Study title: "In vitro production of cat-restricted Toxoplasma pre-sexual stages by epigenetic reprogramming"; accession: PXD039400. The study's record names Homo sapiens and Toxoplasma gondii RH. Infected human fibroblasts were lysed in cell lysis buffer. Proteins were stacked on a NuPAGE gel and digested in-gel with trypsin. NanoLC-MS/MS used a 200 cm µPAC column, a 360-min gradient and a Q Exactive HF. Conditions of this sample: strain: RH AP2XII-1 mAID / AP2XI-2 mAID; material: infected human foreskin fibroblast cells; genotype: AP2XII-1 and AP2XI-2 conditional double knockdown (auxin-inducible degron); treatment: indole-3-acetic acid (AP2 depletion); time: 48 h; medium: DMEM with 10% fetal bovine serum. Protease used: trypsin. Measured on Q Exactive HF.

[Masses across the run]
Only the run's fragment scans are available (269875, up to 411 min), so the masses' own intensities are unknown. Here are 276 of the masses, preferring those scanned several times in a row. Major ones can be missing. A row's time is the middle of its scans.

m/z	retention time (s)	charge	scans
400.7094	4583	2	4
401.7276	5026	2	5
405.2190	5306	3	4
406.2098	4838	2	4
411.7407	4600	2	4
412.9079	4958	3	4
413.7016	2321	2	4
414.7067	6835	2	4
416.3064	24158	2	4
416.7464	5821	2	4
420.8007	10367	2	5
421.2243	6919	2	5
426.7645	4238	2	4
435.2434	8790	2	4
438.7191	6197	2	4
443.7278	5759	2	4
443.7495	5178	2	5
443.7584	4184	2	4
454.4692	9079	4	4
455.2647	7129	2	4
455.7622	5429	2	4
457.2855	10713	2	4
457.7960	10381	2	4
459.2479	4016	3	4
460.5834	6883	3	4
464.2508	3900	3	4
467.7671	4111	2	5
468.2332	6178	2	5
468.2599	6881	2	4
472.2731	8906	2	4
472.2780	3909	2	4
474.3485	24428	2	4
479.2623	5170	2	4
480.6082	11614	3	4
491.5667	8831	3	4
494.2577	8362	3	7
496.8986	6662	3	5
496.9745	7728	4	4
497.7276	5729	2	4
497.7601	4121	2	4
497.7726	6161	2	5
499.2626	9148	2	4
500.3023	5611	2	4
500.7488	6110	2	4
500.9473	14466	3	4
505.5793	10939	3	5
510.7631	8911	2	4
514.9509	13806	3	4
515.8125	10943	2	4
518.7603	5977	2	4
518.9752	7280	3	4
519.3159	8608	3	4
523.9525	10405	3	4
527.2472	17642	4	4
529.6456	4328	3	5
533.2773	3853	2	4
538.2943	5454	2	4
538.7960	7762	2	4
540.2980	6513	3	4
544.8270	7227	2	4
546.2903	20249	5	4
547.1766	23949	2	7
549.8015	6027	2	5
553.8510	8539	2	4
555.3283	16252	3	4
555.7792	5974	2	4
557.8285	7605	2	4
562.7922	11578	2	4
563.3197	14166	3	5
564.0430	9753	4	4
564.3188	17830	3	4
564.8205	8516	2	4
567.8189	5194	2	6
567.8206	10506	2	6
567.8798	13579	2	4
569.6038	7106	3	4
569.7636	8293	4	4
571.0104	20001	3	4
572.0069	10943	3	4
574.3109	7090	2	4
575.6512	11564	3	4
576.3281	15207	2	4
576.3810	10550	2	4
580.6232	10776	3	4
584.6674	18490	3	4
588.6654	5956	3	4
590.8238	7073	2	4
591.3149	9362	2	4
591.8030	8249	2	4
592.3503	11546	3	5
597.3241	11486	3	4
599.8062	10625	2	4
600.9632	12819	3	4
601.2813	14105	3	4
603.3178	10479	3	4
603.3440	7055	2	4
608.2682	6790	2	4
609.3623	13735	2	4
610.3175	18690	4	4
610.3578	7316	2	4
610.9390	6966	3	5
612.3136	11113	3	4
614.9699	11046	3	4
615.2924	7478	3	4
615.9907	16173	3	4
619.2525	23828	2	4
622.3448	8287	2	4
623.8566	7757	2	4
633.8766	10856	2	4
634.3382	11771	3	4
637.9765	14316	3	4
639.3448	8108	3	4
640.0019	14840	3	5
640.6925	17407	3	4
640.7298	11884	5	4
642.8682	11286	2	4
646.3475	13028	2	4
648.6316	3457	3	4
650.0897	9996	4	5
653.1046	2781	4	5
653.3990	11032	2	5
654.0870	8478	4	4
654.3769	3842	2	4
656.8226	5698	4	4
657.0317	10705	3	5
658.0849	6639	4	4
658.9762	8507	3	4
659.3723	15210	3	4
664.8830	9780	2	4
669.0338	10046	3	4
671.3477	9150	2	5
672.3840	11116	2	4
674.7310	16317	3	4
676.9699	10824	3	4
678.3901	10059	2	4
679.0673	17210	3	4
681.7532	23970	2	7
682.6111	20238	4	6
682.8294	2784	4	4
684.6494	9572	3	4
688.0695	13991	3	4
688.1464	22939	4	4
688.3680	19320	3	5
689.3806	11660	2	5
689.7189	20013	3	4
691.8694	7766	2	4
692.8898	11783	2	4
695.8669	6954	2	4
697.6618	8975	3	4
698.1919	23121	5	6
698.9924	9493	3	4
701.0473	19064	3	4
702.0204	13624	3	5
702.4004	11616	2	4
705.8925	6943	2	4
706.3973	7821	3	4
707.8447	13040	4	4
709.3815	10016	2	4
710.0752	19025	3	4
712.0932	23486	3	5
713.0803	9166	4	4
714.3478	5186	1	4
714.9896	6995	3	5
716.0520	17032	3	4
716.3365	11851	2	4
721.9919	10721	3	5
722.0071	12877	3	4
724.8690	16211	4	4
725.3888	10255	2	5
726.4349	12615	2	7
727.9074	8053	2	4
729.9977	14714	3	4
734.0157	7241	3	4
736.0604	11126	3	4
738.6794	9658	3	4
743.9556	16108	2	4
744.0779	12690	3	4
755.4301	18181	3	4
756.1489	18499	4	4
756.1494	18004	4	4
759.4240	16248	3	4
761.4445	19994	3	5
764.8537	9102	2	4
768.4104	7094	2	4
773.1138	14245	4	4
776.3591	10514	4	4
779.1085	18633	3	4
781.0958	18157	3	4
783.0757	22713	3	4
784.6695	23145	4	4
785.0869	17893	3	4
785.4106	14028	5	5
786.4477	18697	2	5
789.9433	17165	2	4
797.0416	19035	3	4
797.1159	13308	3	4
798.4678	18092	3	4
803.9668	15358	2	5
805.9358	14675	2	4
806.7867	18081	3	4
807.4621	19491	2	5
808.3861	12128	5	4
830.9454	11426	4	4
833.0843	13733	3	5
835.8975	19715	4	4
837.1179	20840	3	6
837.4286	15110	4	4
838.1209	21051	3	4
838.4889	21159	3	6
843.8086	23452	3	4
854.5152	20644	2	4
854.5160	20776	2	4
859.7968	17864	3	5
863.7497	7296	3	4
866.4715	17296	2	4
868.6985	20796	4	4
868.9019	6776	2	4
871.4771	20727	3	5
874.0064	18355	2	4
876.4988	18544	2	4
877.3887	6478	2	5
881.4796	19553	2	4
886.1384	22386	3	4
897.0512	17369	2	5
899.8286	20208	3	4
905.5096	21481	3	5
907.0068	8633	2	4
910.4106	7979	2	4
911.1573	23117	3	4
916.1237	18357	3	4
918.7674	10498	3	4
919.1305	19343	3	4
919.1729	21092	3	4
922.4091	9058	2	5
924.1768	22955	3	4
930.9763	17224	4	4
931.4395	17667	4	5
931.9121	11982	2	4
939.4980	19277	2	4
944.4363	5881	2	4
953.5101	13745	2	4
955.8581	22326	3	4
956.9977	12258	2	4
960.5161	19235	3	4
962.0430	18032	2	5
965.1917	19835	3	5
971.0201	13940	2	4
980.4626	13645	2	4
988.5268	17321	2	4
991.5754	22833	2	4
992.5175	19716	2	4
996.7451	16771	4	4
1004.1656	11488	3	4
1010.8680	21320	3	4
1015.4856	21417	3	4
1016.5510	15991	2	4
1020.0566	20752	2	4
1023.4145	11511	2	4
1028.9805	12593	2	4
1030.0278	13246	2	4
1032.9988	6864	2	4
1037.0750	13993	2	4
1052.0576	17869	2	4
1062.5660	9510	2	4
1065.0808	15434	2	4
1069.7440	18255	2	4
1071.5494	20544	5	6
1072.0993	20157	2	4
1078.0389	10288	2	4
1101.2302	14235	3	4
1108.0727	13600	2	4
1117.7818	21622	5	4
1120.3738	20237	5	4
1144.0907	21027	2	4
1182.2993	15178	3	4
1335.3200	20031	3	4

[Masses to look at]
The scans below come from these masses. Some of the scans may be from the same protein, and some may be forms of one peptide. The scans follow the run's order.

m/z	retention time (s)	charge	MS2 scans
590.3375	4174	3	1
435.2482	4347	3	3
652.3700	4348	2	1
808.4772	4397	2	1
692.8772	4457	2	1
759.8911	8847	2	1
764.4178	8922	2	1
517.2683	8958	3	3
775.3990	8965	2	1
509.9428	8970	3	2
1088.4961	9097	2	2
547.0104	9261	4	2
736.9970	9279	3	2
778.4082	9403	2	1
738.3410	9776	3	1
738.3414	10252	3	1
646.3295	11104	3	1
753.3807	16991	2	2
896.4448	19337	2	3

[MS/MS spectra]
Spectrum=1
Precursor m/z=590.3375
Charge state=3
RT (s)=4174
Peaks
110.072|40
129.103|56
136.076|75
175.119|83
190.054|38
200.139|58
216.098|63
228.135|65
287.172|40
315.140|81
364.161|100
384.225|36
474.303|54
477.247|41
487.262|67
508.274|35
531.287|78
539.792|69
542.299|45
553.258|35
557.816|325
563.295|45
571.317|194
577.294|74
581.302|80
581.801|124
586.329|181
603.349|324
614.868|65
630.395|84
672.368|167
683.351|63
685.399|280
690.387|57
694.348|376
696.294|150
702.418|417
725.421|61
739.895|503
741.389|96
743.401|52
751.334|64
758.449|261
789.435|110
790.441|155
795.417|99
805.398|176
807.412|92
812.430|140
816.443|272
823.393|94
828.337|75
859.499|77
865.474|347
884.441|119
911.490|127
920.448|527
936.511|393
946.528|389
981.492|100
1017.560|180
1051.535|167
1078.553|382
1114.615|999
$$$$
Annotation:
* 630.395 = y6
* 758.449 = y8
* 859.499 = y9
* 946.528 = y10
* 1017.560 = y11
* 1114.615 = y12
* 557.816 = y12^2
* 216.098 = b3
* 542.299 = b6
* 129.103 = y1-H2O
* 1051.535 = b12-NH3
* 228.135 = internal AGV
* 384.225 = internal GVNI
Peptide matches:
- SAGVNIIPASTGAAK(+57.02)AVGK (confidence 35%)

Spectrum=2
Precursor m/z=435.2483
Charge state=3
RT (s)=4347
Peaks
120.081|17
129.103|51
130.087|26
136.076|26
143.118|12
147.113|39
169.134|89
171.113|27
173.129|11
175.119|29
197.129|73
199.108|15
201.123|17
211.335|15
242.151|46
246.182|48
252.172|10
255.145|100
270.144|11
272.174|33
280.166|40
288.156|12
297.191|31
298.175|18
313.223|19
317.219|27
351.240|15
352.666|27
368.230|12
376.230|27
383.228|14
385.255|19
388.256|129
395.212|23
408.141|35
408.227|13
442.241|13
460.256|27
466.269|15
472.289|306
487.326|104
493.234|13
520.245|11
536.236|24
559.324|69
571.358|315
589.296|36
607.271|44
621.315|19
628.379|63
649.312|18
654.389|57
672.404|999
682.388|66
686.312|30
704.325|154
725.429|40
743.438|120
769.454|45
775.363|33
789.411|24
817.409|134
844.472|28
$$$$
Annotation:
* 147.113 = y1
* 246.182 = y2
* 317.219 = y3
* 388.256 = y4
* 487.326 = y5
* 844.472 = y8
* 297.191 = b3
* 460.256 = b4
* 589.296 = b5
* 704.325 = b6
* 352.666 = b6^2
* 817.409 = b7
* 129.103 = y1-H2O
* 130.087 = y1-NH3
* 559.324 = y10-H2O^2
* 280.166 = b3-NH3
* 442.241 = b4-H2O
* 686.312 = b6-H2O
* 789.411 = a7
* 242.151 = internal VAA
* 408.141 = internal YED
* 536.236 = internal KYED
* 136.076 = imm. Y
Peptide matches:
- PAKYEDIVAAVK (confidence 99%)

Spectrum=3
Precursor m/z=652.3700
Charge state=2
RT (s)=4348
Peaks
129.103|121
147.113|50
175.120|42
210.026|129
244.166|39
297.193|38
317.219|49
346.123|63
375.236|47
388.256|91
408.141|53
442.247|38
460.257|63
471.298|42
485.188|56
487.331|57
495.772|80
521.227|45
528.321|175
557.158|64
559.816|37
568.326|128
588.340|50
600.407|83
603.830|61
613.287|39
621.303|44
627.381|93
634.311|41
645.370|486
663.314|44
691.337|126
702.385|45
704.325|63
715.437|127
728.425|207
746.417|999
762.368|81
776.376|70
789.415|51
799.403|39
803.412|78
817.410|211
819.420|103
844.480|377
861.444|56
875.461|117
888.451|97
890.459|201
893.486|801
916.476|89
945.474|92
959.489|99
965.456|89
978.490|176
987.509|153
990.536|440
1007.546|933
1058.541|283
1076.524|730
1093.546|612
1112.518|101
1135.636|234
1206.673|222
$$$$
Same neutral mass as scan 2, at another charge and at about the same time. Recurring here: that scan's b4, b6, b7, y1, y3, y4, y5 and y8.
Annotation:
* 147.113 = y1
* 317.219 = y3
* 388.256 = y4
* 487.331 = y5
* 600.407 = y6
* 715.437 = y7
* 844.480 = y8
* 1007.546 = y9
* 1135.636 = y10
* 568.326 = y10^2
* 1206.673 = y11
* 297.193 = b3
* 460.257 = b4
* 704.325 = b6
* 817.410 = b7
* 916.476 = b8
* 987.509 = b9
* 1058.541 = b10
* 129.103 = y1-H2O
* 559.816 = y10-NH3^2
* 442.247 = b4-H2O
* 799.403 = b7-H2O
* 789.415 = a7
* 408.141 = internal YED
* 521.227 = internal YEDI
Peptide matches:
- PAKYEDIVAAVK (confidence 99%)

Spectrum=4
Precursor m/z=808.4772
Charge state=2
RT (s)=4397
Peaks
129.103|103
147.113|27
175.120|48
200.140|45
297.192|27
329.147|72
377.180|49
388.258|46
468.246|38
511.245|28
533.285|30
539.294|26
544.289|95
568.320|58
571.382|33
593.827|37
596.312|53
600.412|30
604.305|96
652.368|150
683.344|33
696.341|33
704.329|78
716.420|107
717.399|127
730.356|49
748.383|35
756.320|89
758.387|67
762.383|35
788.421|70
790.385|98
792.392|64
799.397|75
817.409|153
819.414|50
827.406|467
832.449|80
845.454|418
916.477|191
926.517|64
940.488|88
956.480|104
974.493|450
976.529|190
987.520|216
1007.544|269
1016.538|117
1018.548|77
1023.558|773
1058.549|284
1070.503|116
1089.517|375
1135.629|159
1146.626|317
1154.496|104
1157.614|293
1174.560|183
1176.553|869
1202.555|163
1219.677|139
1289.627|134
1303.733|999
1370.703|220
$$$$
Compared with scan 3, this peptide measures about 312.21 Da heavier. The peaks in common include that scan's y1, y4, y6, y9, y10 and y10^2. Shifted by that mass: that scan's b6 to 1016.538 (b9 here).
Annotation:
* 147.113 = y1
* 388.258 = y4
* 600.412 = y6
* 1007.544 = y9
* 1135.629 = y10
* 568.320 = y10^2
* 1303.733 = y12
* 652.368 = y12^2
* 716.420 = y13^2
* 1016.538 = b9
* 129.103 = y1-H2O
Peptide matches:
- LAKPAKYEDIVAAVK (confidence 99%)
Probable co-eluting peptide: VDNLSDEGALNISDR [z=2] - y1 175.120, b3 329.147, y3 377.180, y5 604.305, y8 845.454, y9 974.493, y10 1089.517, y11 1176.553

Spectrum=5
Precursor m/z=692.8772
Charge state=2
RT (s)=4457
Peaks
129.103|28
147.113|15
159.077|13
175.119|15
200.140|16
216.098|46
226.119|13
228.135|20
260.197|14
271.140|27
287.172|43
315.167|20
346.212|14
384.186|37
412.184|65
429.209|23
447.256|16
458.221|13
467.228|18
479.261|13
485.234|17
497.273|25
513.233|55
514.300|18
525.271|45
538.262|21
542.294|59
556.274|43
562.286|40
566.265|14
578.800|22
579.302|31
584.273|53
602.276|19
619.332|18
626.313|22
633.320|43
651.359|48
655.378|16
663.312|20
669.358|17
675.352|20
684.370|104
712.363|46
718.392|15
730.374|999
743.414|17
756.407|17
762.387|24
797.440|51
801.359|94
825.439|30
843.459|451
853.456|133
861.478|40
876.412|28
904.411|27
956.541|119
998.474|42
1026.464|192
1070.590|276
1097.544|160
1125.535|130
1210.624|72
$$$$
Annotation:
* 147.113 = y1
* 346.212 = y4
* 447.256 = y5
* 562.286 = y6
* 633.320 = y7
* 730.374 = y8
* 843.459 = y9
* 956.541 = y10
* 1070.590 = y11
* 159.077 = b2
* 216.098 = b3
* 315.167 = b4
* 429.209 = b5
* 542.294 = b6
* 655.378 = b7
* 129.103 = y1-H2O
* 200.140 = y2-H2O
* 712.363 = y8-H2O
* 412.184 = b5-NH3
* 525.271 = b6-NH3
* 287.172 = a4
* 514.300 = a6
* 684.370 = parent-NH3^2
* 228.135 = internal NI
* 271.140 = internal GVN
* 513.233 = internal PAS(+27.99)TGA
Peptide matches:
- SAGVNIIPAS(+27.99)TGAAK (confidence 90%)

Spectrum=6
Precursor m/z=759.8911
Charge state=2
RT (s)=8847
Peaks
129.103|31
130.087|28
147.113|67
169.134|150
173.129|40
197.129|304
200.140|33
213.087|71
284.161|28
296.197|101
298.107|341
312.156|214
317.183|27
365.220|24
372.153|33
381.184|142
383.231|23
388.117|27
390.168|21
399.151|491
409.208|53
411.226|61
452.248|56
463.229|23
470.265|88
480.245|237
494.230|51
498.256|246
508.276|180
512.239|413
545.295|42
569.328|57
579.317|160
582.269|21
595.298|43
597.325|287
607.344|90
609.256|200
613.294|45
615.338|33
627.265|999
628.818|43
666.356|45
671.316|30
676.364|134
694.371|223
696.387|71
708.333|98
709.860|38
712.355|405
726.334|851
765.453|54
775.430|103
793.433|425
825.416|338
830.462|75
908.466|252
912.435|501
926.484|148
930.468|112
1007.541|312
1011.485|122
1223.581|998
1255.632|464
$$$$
Annotation:
* 147.113 = y1
* 298.107 = y2
* 399.151 = y3
* 512.239 = y4
* 627.265 = y5
* 726.334 = y6
* 912.435 = y8
* 1223.581 = y11
* 197.129 = b2
* 296.197 = b3
* 508.276 = b5
* 607.344 = b6
* 694.371 = b7
* 1007.541 = b10
* 129.103 = y1-H2O
* 130.087 = y1-NH3
* 494.230 = y4-H2O
* 609.256 = y5-H2O
* 676.364 = b7-H2O
* 775.430 = b8-H2O
* 169.134 = a2
* 213.087 = internal PD
* 312.156 = internal VPD
* 409.208 = internal PVPD
* 411.226 = internal VPDV
* 498.256 = internal PDVSV
* 597.325 = internal PDVSVV
Peptide matches:
- VPVPDVSVVDLTC(+47.98)K (confidence 90%)

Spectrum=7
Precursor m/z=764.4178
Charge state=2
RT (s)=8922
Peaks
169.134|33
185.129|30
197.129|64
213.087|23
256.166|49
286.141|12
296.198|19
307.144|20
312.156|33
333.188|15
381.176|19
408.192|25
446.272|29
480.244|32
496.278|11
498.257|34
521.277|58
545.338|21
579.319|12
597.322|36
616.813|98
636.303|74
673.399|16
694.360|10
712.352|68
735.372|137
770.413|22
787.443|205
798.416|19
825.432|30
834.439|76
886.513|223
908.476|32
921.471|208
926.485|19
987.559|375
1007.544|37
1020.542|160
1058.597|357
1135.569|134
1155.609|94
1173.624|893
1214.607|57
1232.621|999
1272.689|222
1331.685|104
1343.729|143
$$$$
Against scan 6, the neutral mass is about 9.05 Da heavier. Shared peaks include scan 6's b2, b3 and b10. Moved by the same mass: scan 6's y6 to 735.372, y8 to 921.471, y11 to 1232.621.
Annotation:
* 307.144 = y2
* 408.192 = y3
* 521.277 = y4
* 636.303 = y5
* 735.372 = y6
* 834.439 = y7
* 921.471 = y8
* 1020.542 = y9
* 1135.569 = y10
* 1232.621 = y11
* 616.813 = y11^2
* 1331.685 = y12
* 197.129 = b2
* 296.198 = b3
* 1007.544 = b10
* 1214.607 = y11-H2O
* 169.134 = a2
* 213.087 = internal PD
* 312.156 = internal VPD
* 498.257 = internal PDVSV
* 597.322 = internal PDVSVV
Peptide matches:
- VPVPDVSVVDLTC(+57.02)K (confidence 90%)

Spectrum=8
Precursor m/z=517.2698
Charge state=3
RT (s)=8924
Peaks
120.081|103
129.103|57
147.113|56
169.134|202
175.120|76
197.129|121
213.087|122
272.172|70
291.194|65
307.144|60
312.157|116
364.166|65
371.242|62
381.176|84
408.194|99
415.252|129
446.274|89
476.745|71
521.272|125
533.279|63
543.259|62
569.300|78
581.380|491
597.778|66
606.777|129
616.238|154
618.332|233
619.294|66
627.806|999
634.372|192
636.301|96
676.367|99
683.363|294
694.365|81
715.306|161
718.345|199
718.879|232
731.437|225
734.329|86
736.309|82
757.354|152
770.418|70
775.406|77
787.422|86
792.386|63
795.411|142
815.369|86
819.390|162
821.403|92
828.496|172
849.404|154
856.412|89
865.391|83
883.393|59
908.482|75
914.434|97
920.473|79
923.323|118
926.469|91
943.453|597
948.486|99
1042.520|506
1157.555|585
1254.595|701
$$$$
Against scan 7, this peptide measures about 21.97 Da heavier. Shared peaks include that scan's b2, y2, y3 and y4. Moved by the same mass: scan 7's y6 to 757.354, y7 to 856.412, y8 to 943.453, y9 to 1042.520, y10 to 1157.555.
Annotation:
* 147.113 = y1
* 307.144 = y2
* 408.194 = y3
* 521.272 = y4
* 757.354 = y6
* 856.412 = y7
* 943.453 = y8
* 1042.520 = y9
* 1157.555 = y10
* 1254.595 = y11
* 627.806 = y11^2
* 197.129 = b2
* 694.365 = b7
* 129.103 = y1-H2O
* 619.294 = y11-NH3^2
* 676.367 = b7-H2O
* 169.134 = a2
* 775.406 = parent^2
* 213.087 = internal PD
* 312.157 = internal VPD
Peptide matches:
- VPVPDVSVVDLTC(+57.02)K plus a sodium ion in place of a proton (+21.982 Da), site not determined (confidence 90%)

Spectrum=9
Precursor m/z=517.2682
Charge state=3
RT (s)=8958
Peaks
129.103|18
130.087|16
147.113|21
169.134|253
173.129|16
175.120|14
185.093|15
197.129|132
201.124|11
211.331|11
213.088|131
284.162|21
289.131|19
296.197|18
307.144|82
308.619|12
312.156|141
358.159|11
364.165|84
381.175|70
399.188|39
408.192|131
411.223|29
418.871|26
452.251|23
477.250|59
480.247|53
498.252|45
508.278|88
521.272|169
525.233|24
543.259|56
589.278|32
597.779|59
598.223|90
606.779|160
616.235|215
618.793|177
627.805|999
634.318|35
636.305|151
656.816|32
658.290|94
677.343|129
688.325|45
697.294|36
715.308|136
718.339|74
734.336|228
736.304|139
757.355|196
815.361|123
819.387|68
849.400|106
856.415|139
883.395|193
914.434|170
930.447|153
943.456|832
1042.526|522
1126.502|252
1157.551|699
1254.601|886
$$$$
Same precursor as scan 8. Shared peaks include scan 8's y4, y6, y7, y8, y9, y10, y11 and y11^2.
Annotation:
* 147.113 = y1
* 307.144 = y2
* 408.192 = y3
* 521.272 = y4
* 658.290 = y5
* 757.355 = y6
* 856.415 = y7
* 943.456 = y8
* 1042.526 = y9
* 1157.551 = y10
* 1254.601 = y11
* 627.805 = y11^2
* 418.871 = y11^3
* 677.343 = y12^2
* 197.129 = b2
* 296.197 = b3
* 508.278 = b5
* 129.103 = y1-H2O
* 130.087 = y1-NH3
* 289.131 = y2-H2O
* 169.134 = a2
* 185.093 = internal PD-CO
* 213.088 = internal PD
* 312.156 = internal VPD
* 399.188 = internal PDVS
* 411.223 = internal VPDV
Peptide matches:
- VPVPDVSVVDLTC(+57.02)K with a sodium ion in place of a proton (+21.982 Da) (unlocalised) (confidence 90%)

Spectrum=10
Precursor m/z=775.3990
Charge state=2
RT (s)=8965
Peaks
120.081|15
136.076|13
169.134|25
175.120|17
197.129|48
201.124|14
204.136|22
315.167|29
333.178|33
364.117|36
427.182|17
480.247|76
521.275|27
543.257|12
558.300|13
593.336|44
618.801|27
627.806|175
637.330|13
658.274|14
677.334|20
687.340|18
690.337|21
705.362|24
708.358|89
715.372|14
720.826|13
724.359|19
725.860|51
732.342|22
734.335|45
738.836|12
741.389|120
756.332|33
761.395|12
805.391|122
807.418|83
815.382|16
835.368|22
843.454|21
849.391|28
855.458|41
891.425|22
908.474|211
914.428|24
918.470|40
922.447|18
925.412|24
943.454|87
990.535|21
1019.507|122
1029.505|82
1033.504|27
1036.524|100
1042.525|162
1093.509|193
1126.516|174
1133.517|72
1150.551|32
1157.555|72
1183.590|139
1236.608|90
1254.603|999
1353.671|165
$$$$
The same neutral mass as scan 9, in a different charge state and at about the same time. Shared peaks include scan 9's b2, y4, y8, y9, y10, y11, y11^2 and y12^2.
Annotation:
* 521.275 = y4
* 943.454 = y8
* 1042.525 = y9
* 1157.555 = y10
* 1254.603 = y11
* 627.806 = y11^2
* 1353.671 = y12
* 677.334 = y12^2
* 725.860 = y13^2
* 197.129 = b2
* 1236.608 = y11-H2O
* 618.801 = y11-H2O^2
* 169.134 = a2
Peptide matches:
- VPVPDVSVVDLTC(+57.02)K with a sodium ion in place of a proton (+21.982 Da); the site is not settled (confidence 90%)

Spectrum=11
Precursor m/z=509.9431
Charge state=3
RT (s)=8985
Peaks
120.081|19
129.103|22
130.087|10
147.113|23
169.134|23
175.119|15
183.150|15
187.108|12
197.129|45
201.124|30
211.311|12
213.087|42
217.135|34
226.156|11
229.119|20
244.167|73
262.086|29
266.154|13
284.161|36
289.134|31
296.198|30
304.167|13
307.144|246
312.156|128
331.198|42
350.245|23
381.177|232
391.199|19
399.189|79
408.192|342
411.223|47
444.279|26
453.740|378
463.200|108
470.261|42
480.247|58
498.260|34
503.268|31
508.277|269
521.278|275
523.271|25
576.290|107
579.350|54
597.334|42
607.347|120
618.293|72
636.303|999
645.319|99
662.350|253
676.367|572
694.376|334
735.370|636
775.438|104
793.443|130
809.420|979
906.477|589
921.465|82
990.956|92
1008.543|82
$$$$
The same neutral mass as scan 7, in a different charge state. Recurring here: scan 7's b2, b3, y2, y3, y4, y5, y6 and y8.
Annotation:
* 147.113 = y1
* 307.144 = y2
* 408.192 = y3
* 521.278 = y4
* 636.303 = y5
* 735.370 = y6
* 921.465 = y8
* 197.129 = b2
* 296.198 = b3
* 508.277 = b5
* 607.347 = b6
* 694.376 = b7
* 793.443 = b8
* 129.103 = y1-H2O
* 130.087 = y1-NH3
* 289.134 = y2-H2O
* 503.268 = y4-H2O
* 618.293 = y5-H2O
* 676.367 = b7-H2O
* 775.438 = b8-H2O
* 169.134 = a2
* 579.350 = a6
* 187.108 = internal VS
* 201.124 = internal DL-CO
* 213.087 = internal PD
* 229.119 = internal DL
* 262.086 = internal TC(+57.02)
* 312.156 = internal VPD
* 399.189 = internal PDVS
* 411.223 = internal VPDV
* 498.260 = internal PDVSV
Peptide matches:
- VPVPDVSVVDLTC(+57.02)K (confidence 99%)

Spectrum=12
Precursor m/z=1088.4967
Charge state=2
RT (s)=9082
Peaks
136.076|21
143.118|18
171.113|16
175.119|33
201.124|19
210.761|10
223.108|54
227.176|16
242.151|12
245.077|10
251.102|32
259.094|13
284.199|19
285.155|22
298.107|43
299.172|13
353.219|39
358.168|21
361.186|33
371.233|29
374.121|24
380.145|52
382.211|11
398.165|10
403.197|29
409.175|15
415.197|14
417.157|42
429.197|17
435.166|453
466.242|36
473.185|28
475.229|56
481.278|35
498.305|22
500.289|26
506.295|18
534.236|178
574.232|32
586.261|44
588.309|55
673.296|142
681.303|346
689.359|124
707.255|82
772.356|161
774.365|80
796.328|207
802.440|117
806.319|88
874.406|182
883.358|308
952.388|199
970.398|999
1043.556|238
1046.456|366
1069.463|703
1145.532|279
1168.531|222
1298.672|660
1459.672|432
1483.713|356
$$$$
Annotation:
* 298.107 = y2
* 435.166 = y3
* 534.236 = y4
* 681.303 = y5
* 796.328 = y6
* 883.358 = y7
* 970.398 = y8
* 1069.463 = y9
* 1168.531 = y10
* 171.113 = b2
* 284.199 = b3
* 371.233 = b4
* 417.157 = y3-H2O
* 952.388 = y8-H2O
* 353.219 = b4-H2O
* 143.118 = a2
* 201.124 = internal IS
* 223.108 = internal SY-CO
* 227.176 = internal II
* 245.077 = internal DE
* 251.102 = internal SY
* 259.094 = internal EE
* 374.121 = internal DEE
* 380.145 = internal YTD
* 473.185 = internal DEEV
* 136.076 = imm. Y
Peptide matches:
- GIISYTDEEVVSSDFVHC(+47.98)K (confidence 60%)

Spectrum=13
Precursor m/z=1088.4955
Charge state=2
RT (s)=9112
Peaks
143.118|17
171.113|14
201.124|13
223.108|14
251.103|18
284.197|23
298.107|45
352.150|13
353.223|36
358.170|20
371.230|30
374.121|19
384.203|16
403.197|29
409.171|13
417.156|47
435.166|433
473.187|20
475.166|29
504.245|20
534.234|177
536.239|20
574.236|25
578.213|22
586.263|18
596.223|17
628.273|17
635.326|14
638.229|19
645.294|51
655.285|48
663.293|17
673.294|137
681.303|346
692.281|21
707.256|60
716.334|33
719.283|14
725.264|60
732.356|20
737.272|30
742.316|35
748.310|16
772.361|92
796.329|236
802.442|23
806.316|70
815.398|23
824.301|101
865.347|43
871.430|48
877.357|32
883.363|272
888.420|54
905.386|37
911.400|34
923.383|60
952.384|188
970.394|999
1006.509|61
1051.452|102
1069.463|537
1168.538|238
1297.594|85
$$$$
Annotation:
* 298.107 = y2
* 435.166 = y3
* 534.234 = y4
* 681.303 = y5
* 796.329 = y6
* 883.363 = y7
* 970.394 = y8
* 1069.463 = y9
* 1168.538 = y10
* 171.113 = b2
* 284.197 = b3
* 371.230 = b4
* 417.156 = y3-H2O
* 865.347 = y7-H2O
* 952.384 = y8-H2O
* 1051.452 = y9-H2O
* 353.223 = b4-H2O
* 732.356 = b7-H2O
* 143.118 = a2
* 201.124 = internal IS
* 223.108 = internal SY-CO
* 251.103 = internal SY
* 352.150 = internal SYT
* 374.121 = internal DEE
* 384.203 = internal FVH
* 473.187 = internal DEEV
* 475.166 = internal TDEE
Peptide matches:
- GIISYTDEEVVSSDFVHC(+47.98)K (confidence 80%)

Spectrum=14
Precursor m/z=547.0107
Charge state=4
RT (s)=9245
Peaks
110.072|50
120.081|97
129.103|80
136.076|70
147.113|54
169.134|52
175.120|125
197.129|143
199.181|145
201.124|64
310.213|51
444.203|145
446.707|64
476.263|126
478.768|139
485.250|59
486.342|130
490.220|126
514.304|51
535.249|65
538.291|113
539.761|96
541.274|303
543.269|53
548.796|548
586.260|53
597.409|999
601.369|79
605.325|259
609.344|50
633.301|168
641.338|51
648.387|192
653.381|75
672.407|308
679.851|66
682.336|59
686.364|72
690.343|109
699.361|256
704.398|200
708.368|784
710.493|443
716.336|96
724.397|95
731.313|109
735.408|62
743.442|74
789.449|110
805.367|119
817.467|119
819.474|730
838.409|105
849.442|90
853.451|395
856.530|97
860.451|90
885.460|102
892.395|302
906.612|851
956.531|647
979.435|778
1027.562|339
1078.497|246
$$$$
Annotation:
* 147.113 = y1
* 444.203 = y3
* 543.269 = y4
* 690.343 = y5
* 805.367 = y6
* 892.395 = y7
* 446.707 = y7^2
* 979.435 = y8
* 490.220 = y8^2
* 1078.497 = y9
* 539.761 = y9^2
* 129.103 = y1-H2O
* 110.072 = imm. H
* 120.081 = imm. F
* 136.076 = imm. Y
Peptide matches:
- GIISYTDEEVVSSDFVHC(+57.02)K (confidence 90%)

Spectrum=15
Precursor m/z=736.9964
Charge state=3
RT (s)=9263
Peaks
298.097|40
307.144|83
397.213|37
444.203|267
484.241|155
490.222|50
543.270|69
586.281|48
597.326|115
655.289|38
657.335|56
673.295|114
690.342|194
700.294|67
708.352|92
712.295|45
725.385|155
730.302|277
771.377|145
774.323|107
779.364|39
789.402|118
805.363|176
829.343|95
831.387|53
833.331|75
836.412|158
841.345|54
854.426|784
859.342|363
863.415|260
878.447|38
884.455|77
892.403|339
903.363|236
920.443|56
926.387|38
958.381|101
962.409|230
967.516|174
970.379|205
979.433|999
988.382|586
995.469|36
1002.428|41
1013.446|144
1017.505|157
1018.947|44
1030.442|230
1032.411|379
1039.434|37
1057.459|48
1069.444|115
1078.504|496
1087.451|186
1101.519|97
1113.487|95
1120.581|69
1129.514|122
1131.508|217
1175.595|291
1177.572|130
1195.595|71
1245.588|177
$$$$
Compared with scan 14, the neutral mass is about 23.95 Da heavier. Recurring here: scan 14's y3, y4, y5, y6, y7, y8, y8^2 and y9.
Annotation:
* 307.144 = y2
* 444.203 = y3
* 543.270 = y4
* 690.342 = y5
* 805.363 = y6
* 892.403 = y7
* 979.433 = y8
* 490.222 = y8^2
* 1078.504 = y9
* 1177.572 = y10
* 730.302 = y12^2
* 903.363 = b8
* 1032.411 = b9
* 962.409 = y8-NH3
* 829.343 = y14-H2O^2
* 1113.487 = b10-H2O
Peptide matches:
- GIISYTDEEVVSSDFVHC(+57.02)K + an aluminium ion in place of three protons (+23.958 Da) (site open) (confidence 90%)

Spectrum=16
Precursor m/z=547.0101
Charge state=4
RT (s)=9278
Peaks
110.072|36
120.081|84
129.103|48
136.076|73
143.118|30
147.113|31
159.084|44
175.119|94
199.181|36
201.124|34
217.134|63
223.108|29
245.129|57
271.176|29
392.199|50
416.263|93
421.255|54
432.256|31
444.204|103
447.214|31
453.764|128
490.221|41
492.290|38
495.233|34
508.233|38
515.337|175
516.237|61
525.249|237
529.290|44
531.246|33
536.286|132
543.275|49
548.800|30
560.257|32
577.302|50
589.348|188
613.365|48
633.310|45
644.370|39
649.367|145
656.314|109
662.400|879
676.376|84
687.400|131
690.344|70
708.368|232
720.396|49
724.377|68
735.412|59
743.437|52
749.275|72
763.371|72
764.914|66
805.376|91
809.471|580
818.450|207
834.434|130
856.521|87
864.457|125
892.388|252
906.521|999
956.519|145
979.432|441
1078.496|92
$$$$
Same precursor as scan 14. The peaks in common include that scan's y3, y4, y5, y6, y7, y8, y8^2 and y9.
Annotation:
* 147.113 = y1
* 444.204 = y3
* 543.275 = y4
* 690.344 = y5
* 805.376 = y6
* 892.388 = y7
* 979.432 = y8
* 490.221 = y8^2
* 1078.496 = y9
* 129.103 = y1-H2O
* 531.246 = y9-NH3^2
* 143.118 = a2
* 110.072 = imm. H
* 120.081 = imm. F
* 136.076 = imm. Y
Peptide matches:
- GIISYTDEEVVSSDFVHC(+57.02)K (confidence 90%)

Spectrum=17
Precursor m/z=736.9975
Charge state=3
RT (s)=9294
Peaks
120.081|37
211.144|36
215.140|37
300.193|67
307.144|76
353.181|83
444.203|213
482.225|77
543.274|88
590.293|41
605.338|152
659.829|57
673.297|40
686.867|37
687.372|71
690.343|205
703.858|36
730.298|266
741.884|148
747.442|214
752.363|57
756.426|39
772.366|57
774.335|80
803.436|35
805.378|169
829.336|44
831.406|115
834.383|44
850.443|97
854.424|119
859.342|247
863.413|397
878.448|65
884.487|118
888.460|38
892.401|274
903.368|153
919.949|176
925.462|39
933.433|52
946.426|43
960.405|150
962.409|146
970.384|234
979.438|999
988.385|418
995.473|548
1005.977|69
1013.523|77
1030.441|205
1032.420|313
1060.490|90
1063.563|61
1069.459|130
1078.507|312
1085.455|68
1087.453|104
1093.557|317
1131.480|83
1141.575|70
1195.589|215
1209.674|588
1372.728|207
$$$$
Same precursor as scan 15. Recurring here: that scan's y3, y4, y5, y6, y7, y8, y9 and y12^2.
Annotation:
* 307.144 = y2
* 444.203 = y3
* 543.274 = y4
* 690.343 = y5
* 805.378 = y6
* 892.401 = y7
* 979.438 = y8
* 1078.507 = y9
* 730.298 = y12^2
* 903.368 = b8
* 1032.420 = b9
* 1131.480 = b10
* 962.409 = y8-NH3
* 1060.490 = y9-H2O
* 829.336 = y14-H2O^2
* 120.081 = imm. F
Peptide matches:
- GIISYTDEEVVSSDFVHC(+57.02)K with an aluminium ion in place of three protons (+23.958 Da) (unlocalised) (confidence 90%)

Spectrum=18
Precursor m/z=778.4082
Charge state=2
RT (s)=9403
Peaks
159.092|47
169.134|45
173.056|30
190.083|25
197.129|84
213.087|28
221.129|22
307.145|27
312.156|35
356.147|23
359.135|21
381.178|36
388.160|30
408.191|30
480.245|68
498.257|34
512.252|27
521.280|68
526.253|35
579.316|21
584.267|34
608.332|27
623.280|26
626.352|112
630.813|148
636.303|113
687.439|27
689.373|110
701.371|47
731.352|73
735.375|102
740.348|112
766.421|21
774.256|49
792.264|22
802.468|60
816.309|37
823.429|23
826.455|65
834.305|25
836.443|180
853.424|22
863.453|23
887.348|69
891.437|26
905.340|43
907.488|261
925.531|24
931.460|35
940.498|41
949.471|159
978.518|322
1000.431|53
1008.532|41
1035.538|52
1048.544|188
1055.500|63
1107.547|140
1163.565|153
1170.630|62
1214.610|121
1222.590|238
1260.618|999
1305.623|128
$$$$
Relative to scan 7, this peptide measures about 27.98 Da heavier. The peaks in common include scan 7's b2, y2, y3, y4, y5 and y6. Shifted by that mass: scan 7's b10 to 1035.538, y8 to 949.471, y9 to 1048.544, y10 to 1163.565, y11 to 1260.618.
Annotation:
* 307.145 = y2
* 408.191 = y3
* 521.280 = y4
* 636.303 = y5
* 735.375 = y6
* 949.471 = y8
* 1048.544 = y9
* 1163.565 = y10
* 1260.618 = y11
* 630.813 = y11^2
* 197.129 = b2
* 1035.538 = b10
* 931.460 = y8-H2O
* 169.134 = a2
* 213.087 = internal PD
* 312.156 = internal VPD
* 526.253 = internal PDVS(+27.99)V
Peptide matches:
- VPVPDVS(+27.99)VVDLTC(+57.02)K (confidence 90%)

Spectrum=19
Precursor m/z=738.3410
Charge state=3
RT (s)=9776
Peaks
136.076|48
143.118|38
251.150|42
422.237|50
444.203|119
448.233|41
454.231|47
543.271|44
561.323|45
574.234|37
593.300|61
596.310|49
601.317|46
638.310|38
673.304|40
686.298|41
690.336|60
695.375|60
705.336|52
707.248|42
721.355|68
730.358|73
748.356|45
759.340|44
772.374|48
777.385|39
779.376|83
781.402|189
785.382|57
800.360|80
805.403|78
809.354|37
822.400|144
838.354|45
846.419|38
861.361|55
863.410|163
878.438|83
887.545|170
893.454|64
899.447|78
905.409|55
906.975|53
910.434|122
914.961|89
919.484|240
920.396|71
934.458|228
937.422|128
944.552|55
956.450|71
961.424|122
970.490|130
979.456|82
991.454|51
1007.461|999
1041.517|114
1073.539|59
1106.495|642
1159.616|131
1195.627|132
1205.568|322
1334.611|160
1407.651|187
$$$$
Annotation:
* 444.203 = y3
* 543.271 = y4
* 690.336 = y5
* 920.396 = y7
* 1106.495 = y9
* 1205.568 = y10
* 1334.611 = y11
* 143.118 = a2
* 136.076 = imm. Y
Peptide matches:
- GIISYTDEEVVSS(+27.99)DFVHC(+57.02)K (confidence 35%)

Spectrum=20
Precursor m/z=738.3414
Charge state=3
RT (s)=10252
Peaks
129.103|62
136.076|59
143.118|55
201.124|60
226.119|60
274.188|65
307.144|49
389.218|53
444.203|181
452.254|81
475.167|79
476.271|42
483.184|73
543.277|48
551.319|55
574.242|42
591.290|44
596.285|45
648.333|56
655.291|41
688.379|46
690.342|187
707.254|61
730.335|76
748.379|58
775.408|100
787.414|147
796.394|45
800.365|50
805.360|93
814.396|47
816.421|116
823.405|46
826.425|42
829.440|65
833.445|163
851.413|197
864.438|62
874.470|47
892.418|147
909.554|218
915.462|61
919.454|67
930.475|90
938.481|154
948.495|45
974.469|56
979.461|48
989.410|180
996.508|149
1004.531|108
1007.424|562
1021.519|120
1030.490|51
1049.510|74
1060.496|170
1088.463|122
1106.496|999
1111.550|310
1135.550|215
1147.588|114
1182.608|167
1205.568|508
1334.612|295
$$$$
Annotation:
* 307.144 = y2
* 444.203 = y3
* 543.277 = y4
* 690.342 = y5
* 805.360 = y6
* 1007.424 = y8
* 1106.496 = y9
* 1205.568 = y10
* 1334.612 = y11
* 129.103 = y1-H2O
* 989.410 = y8-H2O
* 143.118 = a2
* 201.124 = internal IS
* 475.167 = internal TDEE
* 136.076 = imm. Y
Peptide matches:
- GIISYTDEEVVSS(+27.99)DFVHC(+57.02)K (confidence 45%)
- GIISYTDEEVVS(+27.99)SDFVHC(+57.02)K (confidence 40%)
The site of the modification is ambiguous.

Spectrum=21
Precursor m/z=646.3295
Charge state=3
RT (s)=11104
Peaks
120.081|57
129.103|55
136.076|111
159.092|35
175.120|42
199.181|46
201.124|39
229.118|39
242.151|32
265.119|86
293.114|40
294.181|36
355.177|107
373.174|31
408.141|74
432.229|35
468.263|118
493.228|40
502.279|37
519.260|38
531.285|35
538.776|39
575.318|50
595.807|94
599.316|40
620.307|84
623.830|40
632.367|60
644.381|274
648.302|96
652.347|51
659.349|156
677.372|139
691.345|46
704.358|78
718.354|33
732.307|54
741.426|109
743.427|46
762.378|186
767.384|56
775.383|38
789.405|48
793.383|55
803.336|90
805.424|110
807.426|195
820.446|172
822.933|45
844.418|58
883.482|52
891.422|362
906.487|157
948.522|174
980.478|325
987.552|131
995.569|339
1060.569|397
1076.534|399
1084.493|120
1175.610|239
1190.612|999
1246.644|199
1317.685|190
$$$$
Annotation:
* 432.229 = y4
* 519.260 = y5
* 620.307 = y6
* 691.345 = y7
* 891.422 = y9
* 1076.534 = y10
* 538.776 = y10^2
* 822.933 = y16^2
* 293.114 = b2
* 408.141 = b3
* 762.378 = b7
* 1175.610 = b10
* 1246.644 = b11
* 623.830 = b11^2
* 1317.685 = b12
* 659.349 = b12^2
* 129.103 = y1-H2O
* 373.174 = y8-NH3^2
* 265.119 = a2
* 242.151 = internal VAA
* 136.076 = imm. Y
Peptide matches:
- YEDIVAAVK(+57.02)EAATSGPMK (confidence 90%)

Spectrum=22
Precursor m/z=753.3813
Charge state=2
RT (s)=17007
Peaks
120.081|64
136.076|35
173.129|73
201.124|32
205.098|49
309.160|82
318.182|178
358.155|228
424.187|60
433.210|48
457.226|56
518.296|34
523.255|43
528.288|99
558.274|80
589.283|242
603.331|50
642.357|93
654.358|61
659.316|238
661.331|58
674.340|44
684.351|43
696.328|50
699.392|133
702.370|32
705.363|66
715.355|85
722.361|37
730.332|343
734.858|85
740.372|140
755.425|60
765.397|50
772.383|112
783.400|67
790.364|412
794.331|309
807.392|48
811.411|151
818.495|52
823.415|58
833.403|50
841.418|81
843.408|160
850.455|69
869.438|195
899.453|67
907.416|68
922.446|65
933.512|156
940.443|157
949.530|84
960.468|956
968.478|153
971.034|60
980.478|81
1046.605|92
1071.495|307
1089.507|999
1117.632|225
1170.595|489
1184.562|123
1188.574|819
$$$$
Annotation:
* 358.155 = y3
* 457.226 = y4
* 558.274 = y5
* 659.316 = y6
* 790.364 = y7
* 960.468 = y9
* 1089.507 = y10
* 1188.574 = y11
* 205.098 = b2
* 318.182 = b3
* 1071.495 = y10-H2O
* 528.288 = b5-H2O
* 173.129 = internal TV-CO
* 201.124 = internal TV
* 433.210 = internal MTTV
* 120.081 = imm. F
Peptide matches:
- FGIVEGLMTTVHAM (confidence 99%)

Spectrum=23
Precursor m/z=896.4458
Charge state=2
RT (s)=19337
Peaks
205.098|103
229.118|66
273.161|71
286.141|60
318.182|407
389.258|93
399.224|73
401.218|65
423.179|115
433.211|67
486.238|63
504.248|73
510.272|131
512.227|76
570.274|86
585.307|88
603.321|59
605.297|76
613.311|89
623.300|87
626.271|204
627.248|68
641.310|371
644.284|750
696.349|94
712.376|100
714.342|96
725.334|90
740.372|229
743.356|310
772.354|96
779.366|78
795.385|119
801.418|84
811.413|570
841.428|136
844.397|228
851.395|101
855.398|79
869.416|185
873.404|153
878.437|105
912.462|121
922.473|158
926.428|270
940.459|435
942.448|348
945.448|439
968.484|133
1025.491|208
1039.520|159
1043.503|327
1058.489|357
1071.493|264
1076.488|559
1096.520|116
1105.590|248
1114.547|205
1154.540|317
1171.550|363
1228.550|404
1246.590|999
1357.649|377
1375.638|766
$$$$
Against scan 22, this peptide measures about 286.13 Da heavier. Recurring here: that scan's b2 and b3. Moved by the same mass: that scan's y3 to 644.284 (y6 here), y4 to 743.356 (y7 here), y5 to 844.397 (y8 here), y6 to 945.448 (y9 here), y7 to 1076.488 (y10 here).
Annotation:
* 644.284 = y6
* 743.356 = y7
* 844.397 = y8
* 945.448 = y9
* 1076.488 = y10
* 1246.590 = y12
* 1375.638 = y13
* 205.098 = b2
* 318.182 = b3
* 626.271 = y6-H2O
* 585.307 = b6-H2O
* 229.118 = internal VE
* 286.141 = internal VEG
* 399.224 = internal GIVE
* 433.211 = internal MTTV
Peptide matches:
- FGIVEGLMTTVHAMTAN (confidence 99%)

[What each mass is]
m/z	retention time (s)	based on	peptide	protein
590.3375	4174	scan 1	SAGVNIIPASTGAAK(+57.02)AVGK (only a guess)	Glyceraldehyde-3-phosphate dehydrogenase (A0A125YJ41), if the peptide is right
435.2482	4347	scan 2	PAKYEDIVAAVK	Glyceraldehyde-3-phosphate dehydrogenase (A0A125YJ41)
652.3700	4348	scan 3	PAKYEDIVAAVK	Glyceraldehyde-3-phosphate dehydrogenase (A0A125YJ41)
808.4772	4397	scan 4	LAKPAKYEDIVAAVK	Glyceraldehyde-3-phosphate dehydrogenase (A0A125YJ41)
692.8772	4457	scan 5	SAGVNIIPAS(+27.99)TGAAK	Glyceraldehyde-3-phosphate dehydrogenase (A0A125YJ41)
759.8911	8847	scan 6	VPVPDVSVVDLTC(+47.98)K	Glyceraldehyde-3-phosphate dehydrogenase (A0A125YJ41)
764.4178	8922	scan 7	VPVPDVSVVDLTC(+57.02)K	Glyceraldehyde-3-phosphate dehydrogenase (A0A125YJ41)
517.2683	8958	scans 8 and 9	VPVPDVSVVDLTC(+57.02)K with a sodium ion in place of a proton (+21.982 Da) (unlocalised)	Glyceraldehyde-3-phosphate dehydrogenase (A0A125YJ41)
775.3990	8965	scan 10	VPVPDVSVVDLTC(+57.02)K with a sodium ion in place of a proton (+21.982 Da) (unlocalised)	Glyceraldehyde-3-phosphate dehydrogenase (A0A125YJ41)
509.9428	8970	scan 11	VPVPDVSVVDLTC(+57.02)K	Glyceraldehyde-3-phosphate dehydrogenase (A0A125YJ41)
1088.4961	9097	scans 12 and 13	GIISYTDEEVVSSDFVHC(+47.98)K (uncertain)	Glyceraldehyde-3-phosphate dehydrogenase (A0A125YJ41), if the peptide is right
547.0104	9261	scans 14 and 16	GIISYTDEEVVSSDFVHC(+57.02)K	Glyceraldehyde-3-phosphate dehydrogenase (A0A125YJ41)
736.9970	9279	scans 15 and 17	GIISYTDEEVVSSDFVHC(+57.02)K with an aluminium ion in place of three protons (+23.958 Da); the site is not settled	Glyceraldehyde-3-phosphate dehydrogenase (A0A125YJ41)
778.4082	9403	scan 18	VPVPDVS(+27.99)VVDLTC(+57.02)K	Glyceraldehyde-3-phosphate dehydrogenase (A0A125YJ41)
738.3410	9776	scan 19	GIISYTDEEVVSS(+27.99)DFVHC(+57.02)K (only a guess)	Glyceraldehyde-3-phosphate dehydrogenase (A0A125YJ41), if the peptide is right
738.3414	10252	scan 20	GIISYTDEEVVSS(+27.99)DFVHC(+57.02)K (site uncertain)	Glyceraldehyde-3-phosphate dehydrogenase (A0A125YJ41)
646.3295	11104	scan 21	YEDIVAAVK(+57.02)EAATSGPMK	Glyceraldehyde-3-phosphate dehydrogenase (A0A125YJ41)
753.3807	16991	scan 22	FGIVEGLMTTVHAM	Glyceraldehyde-3-phosphate dehydrogenase (A0A125YJ41)
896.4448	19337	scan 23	FGIVEGLMTTVHAMTAN	Glyceraldehyde-3-phosphate dehydrogenase (A0A125YJ41)

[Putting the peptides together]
- Scans 2, 3, 4, 5, 6, 7, 8, 9, 10, 11, 14, 15, 16, 17, 18, 20, 21, 22 and 23: 8 peptides of Glyceraldehyde-3-phosphate dehydrogenase (TGVEG_289690, A0A125YJ41, Toxoplasma gondii). These scans cover residues 317-333, 352-366 and 386-442 of its 489 residues. Scans 1, 12, 13 and 19 may belong here too.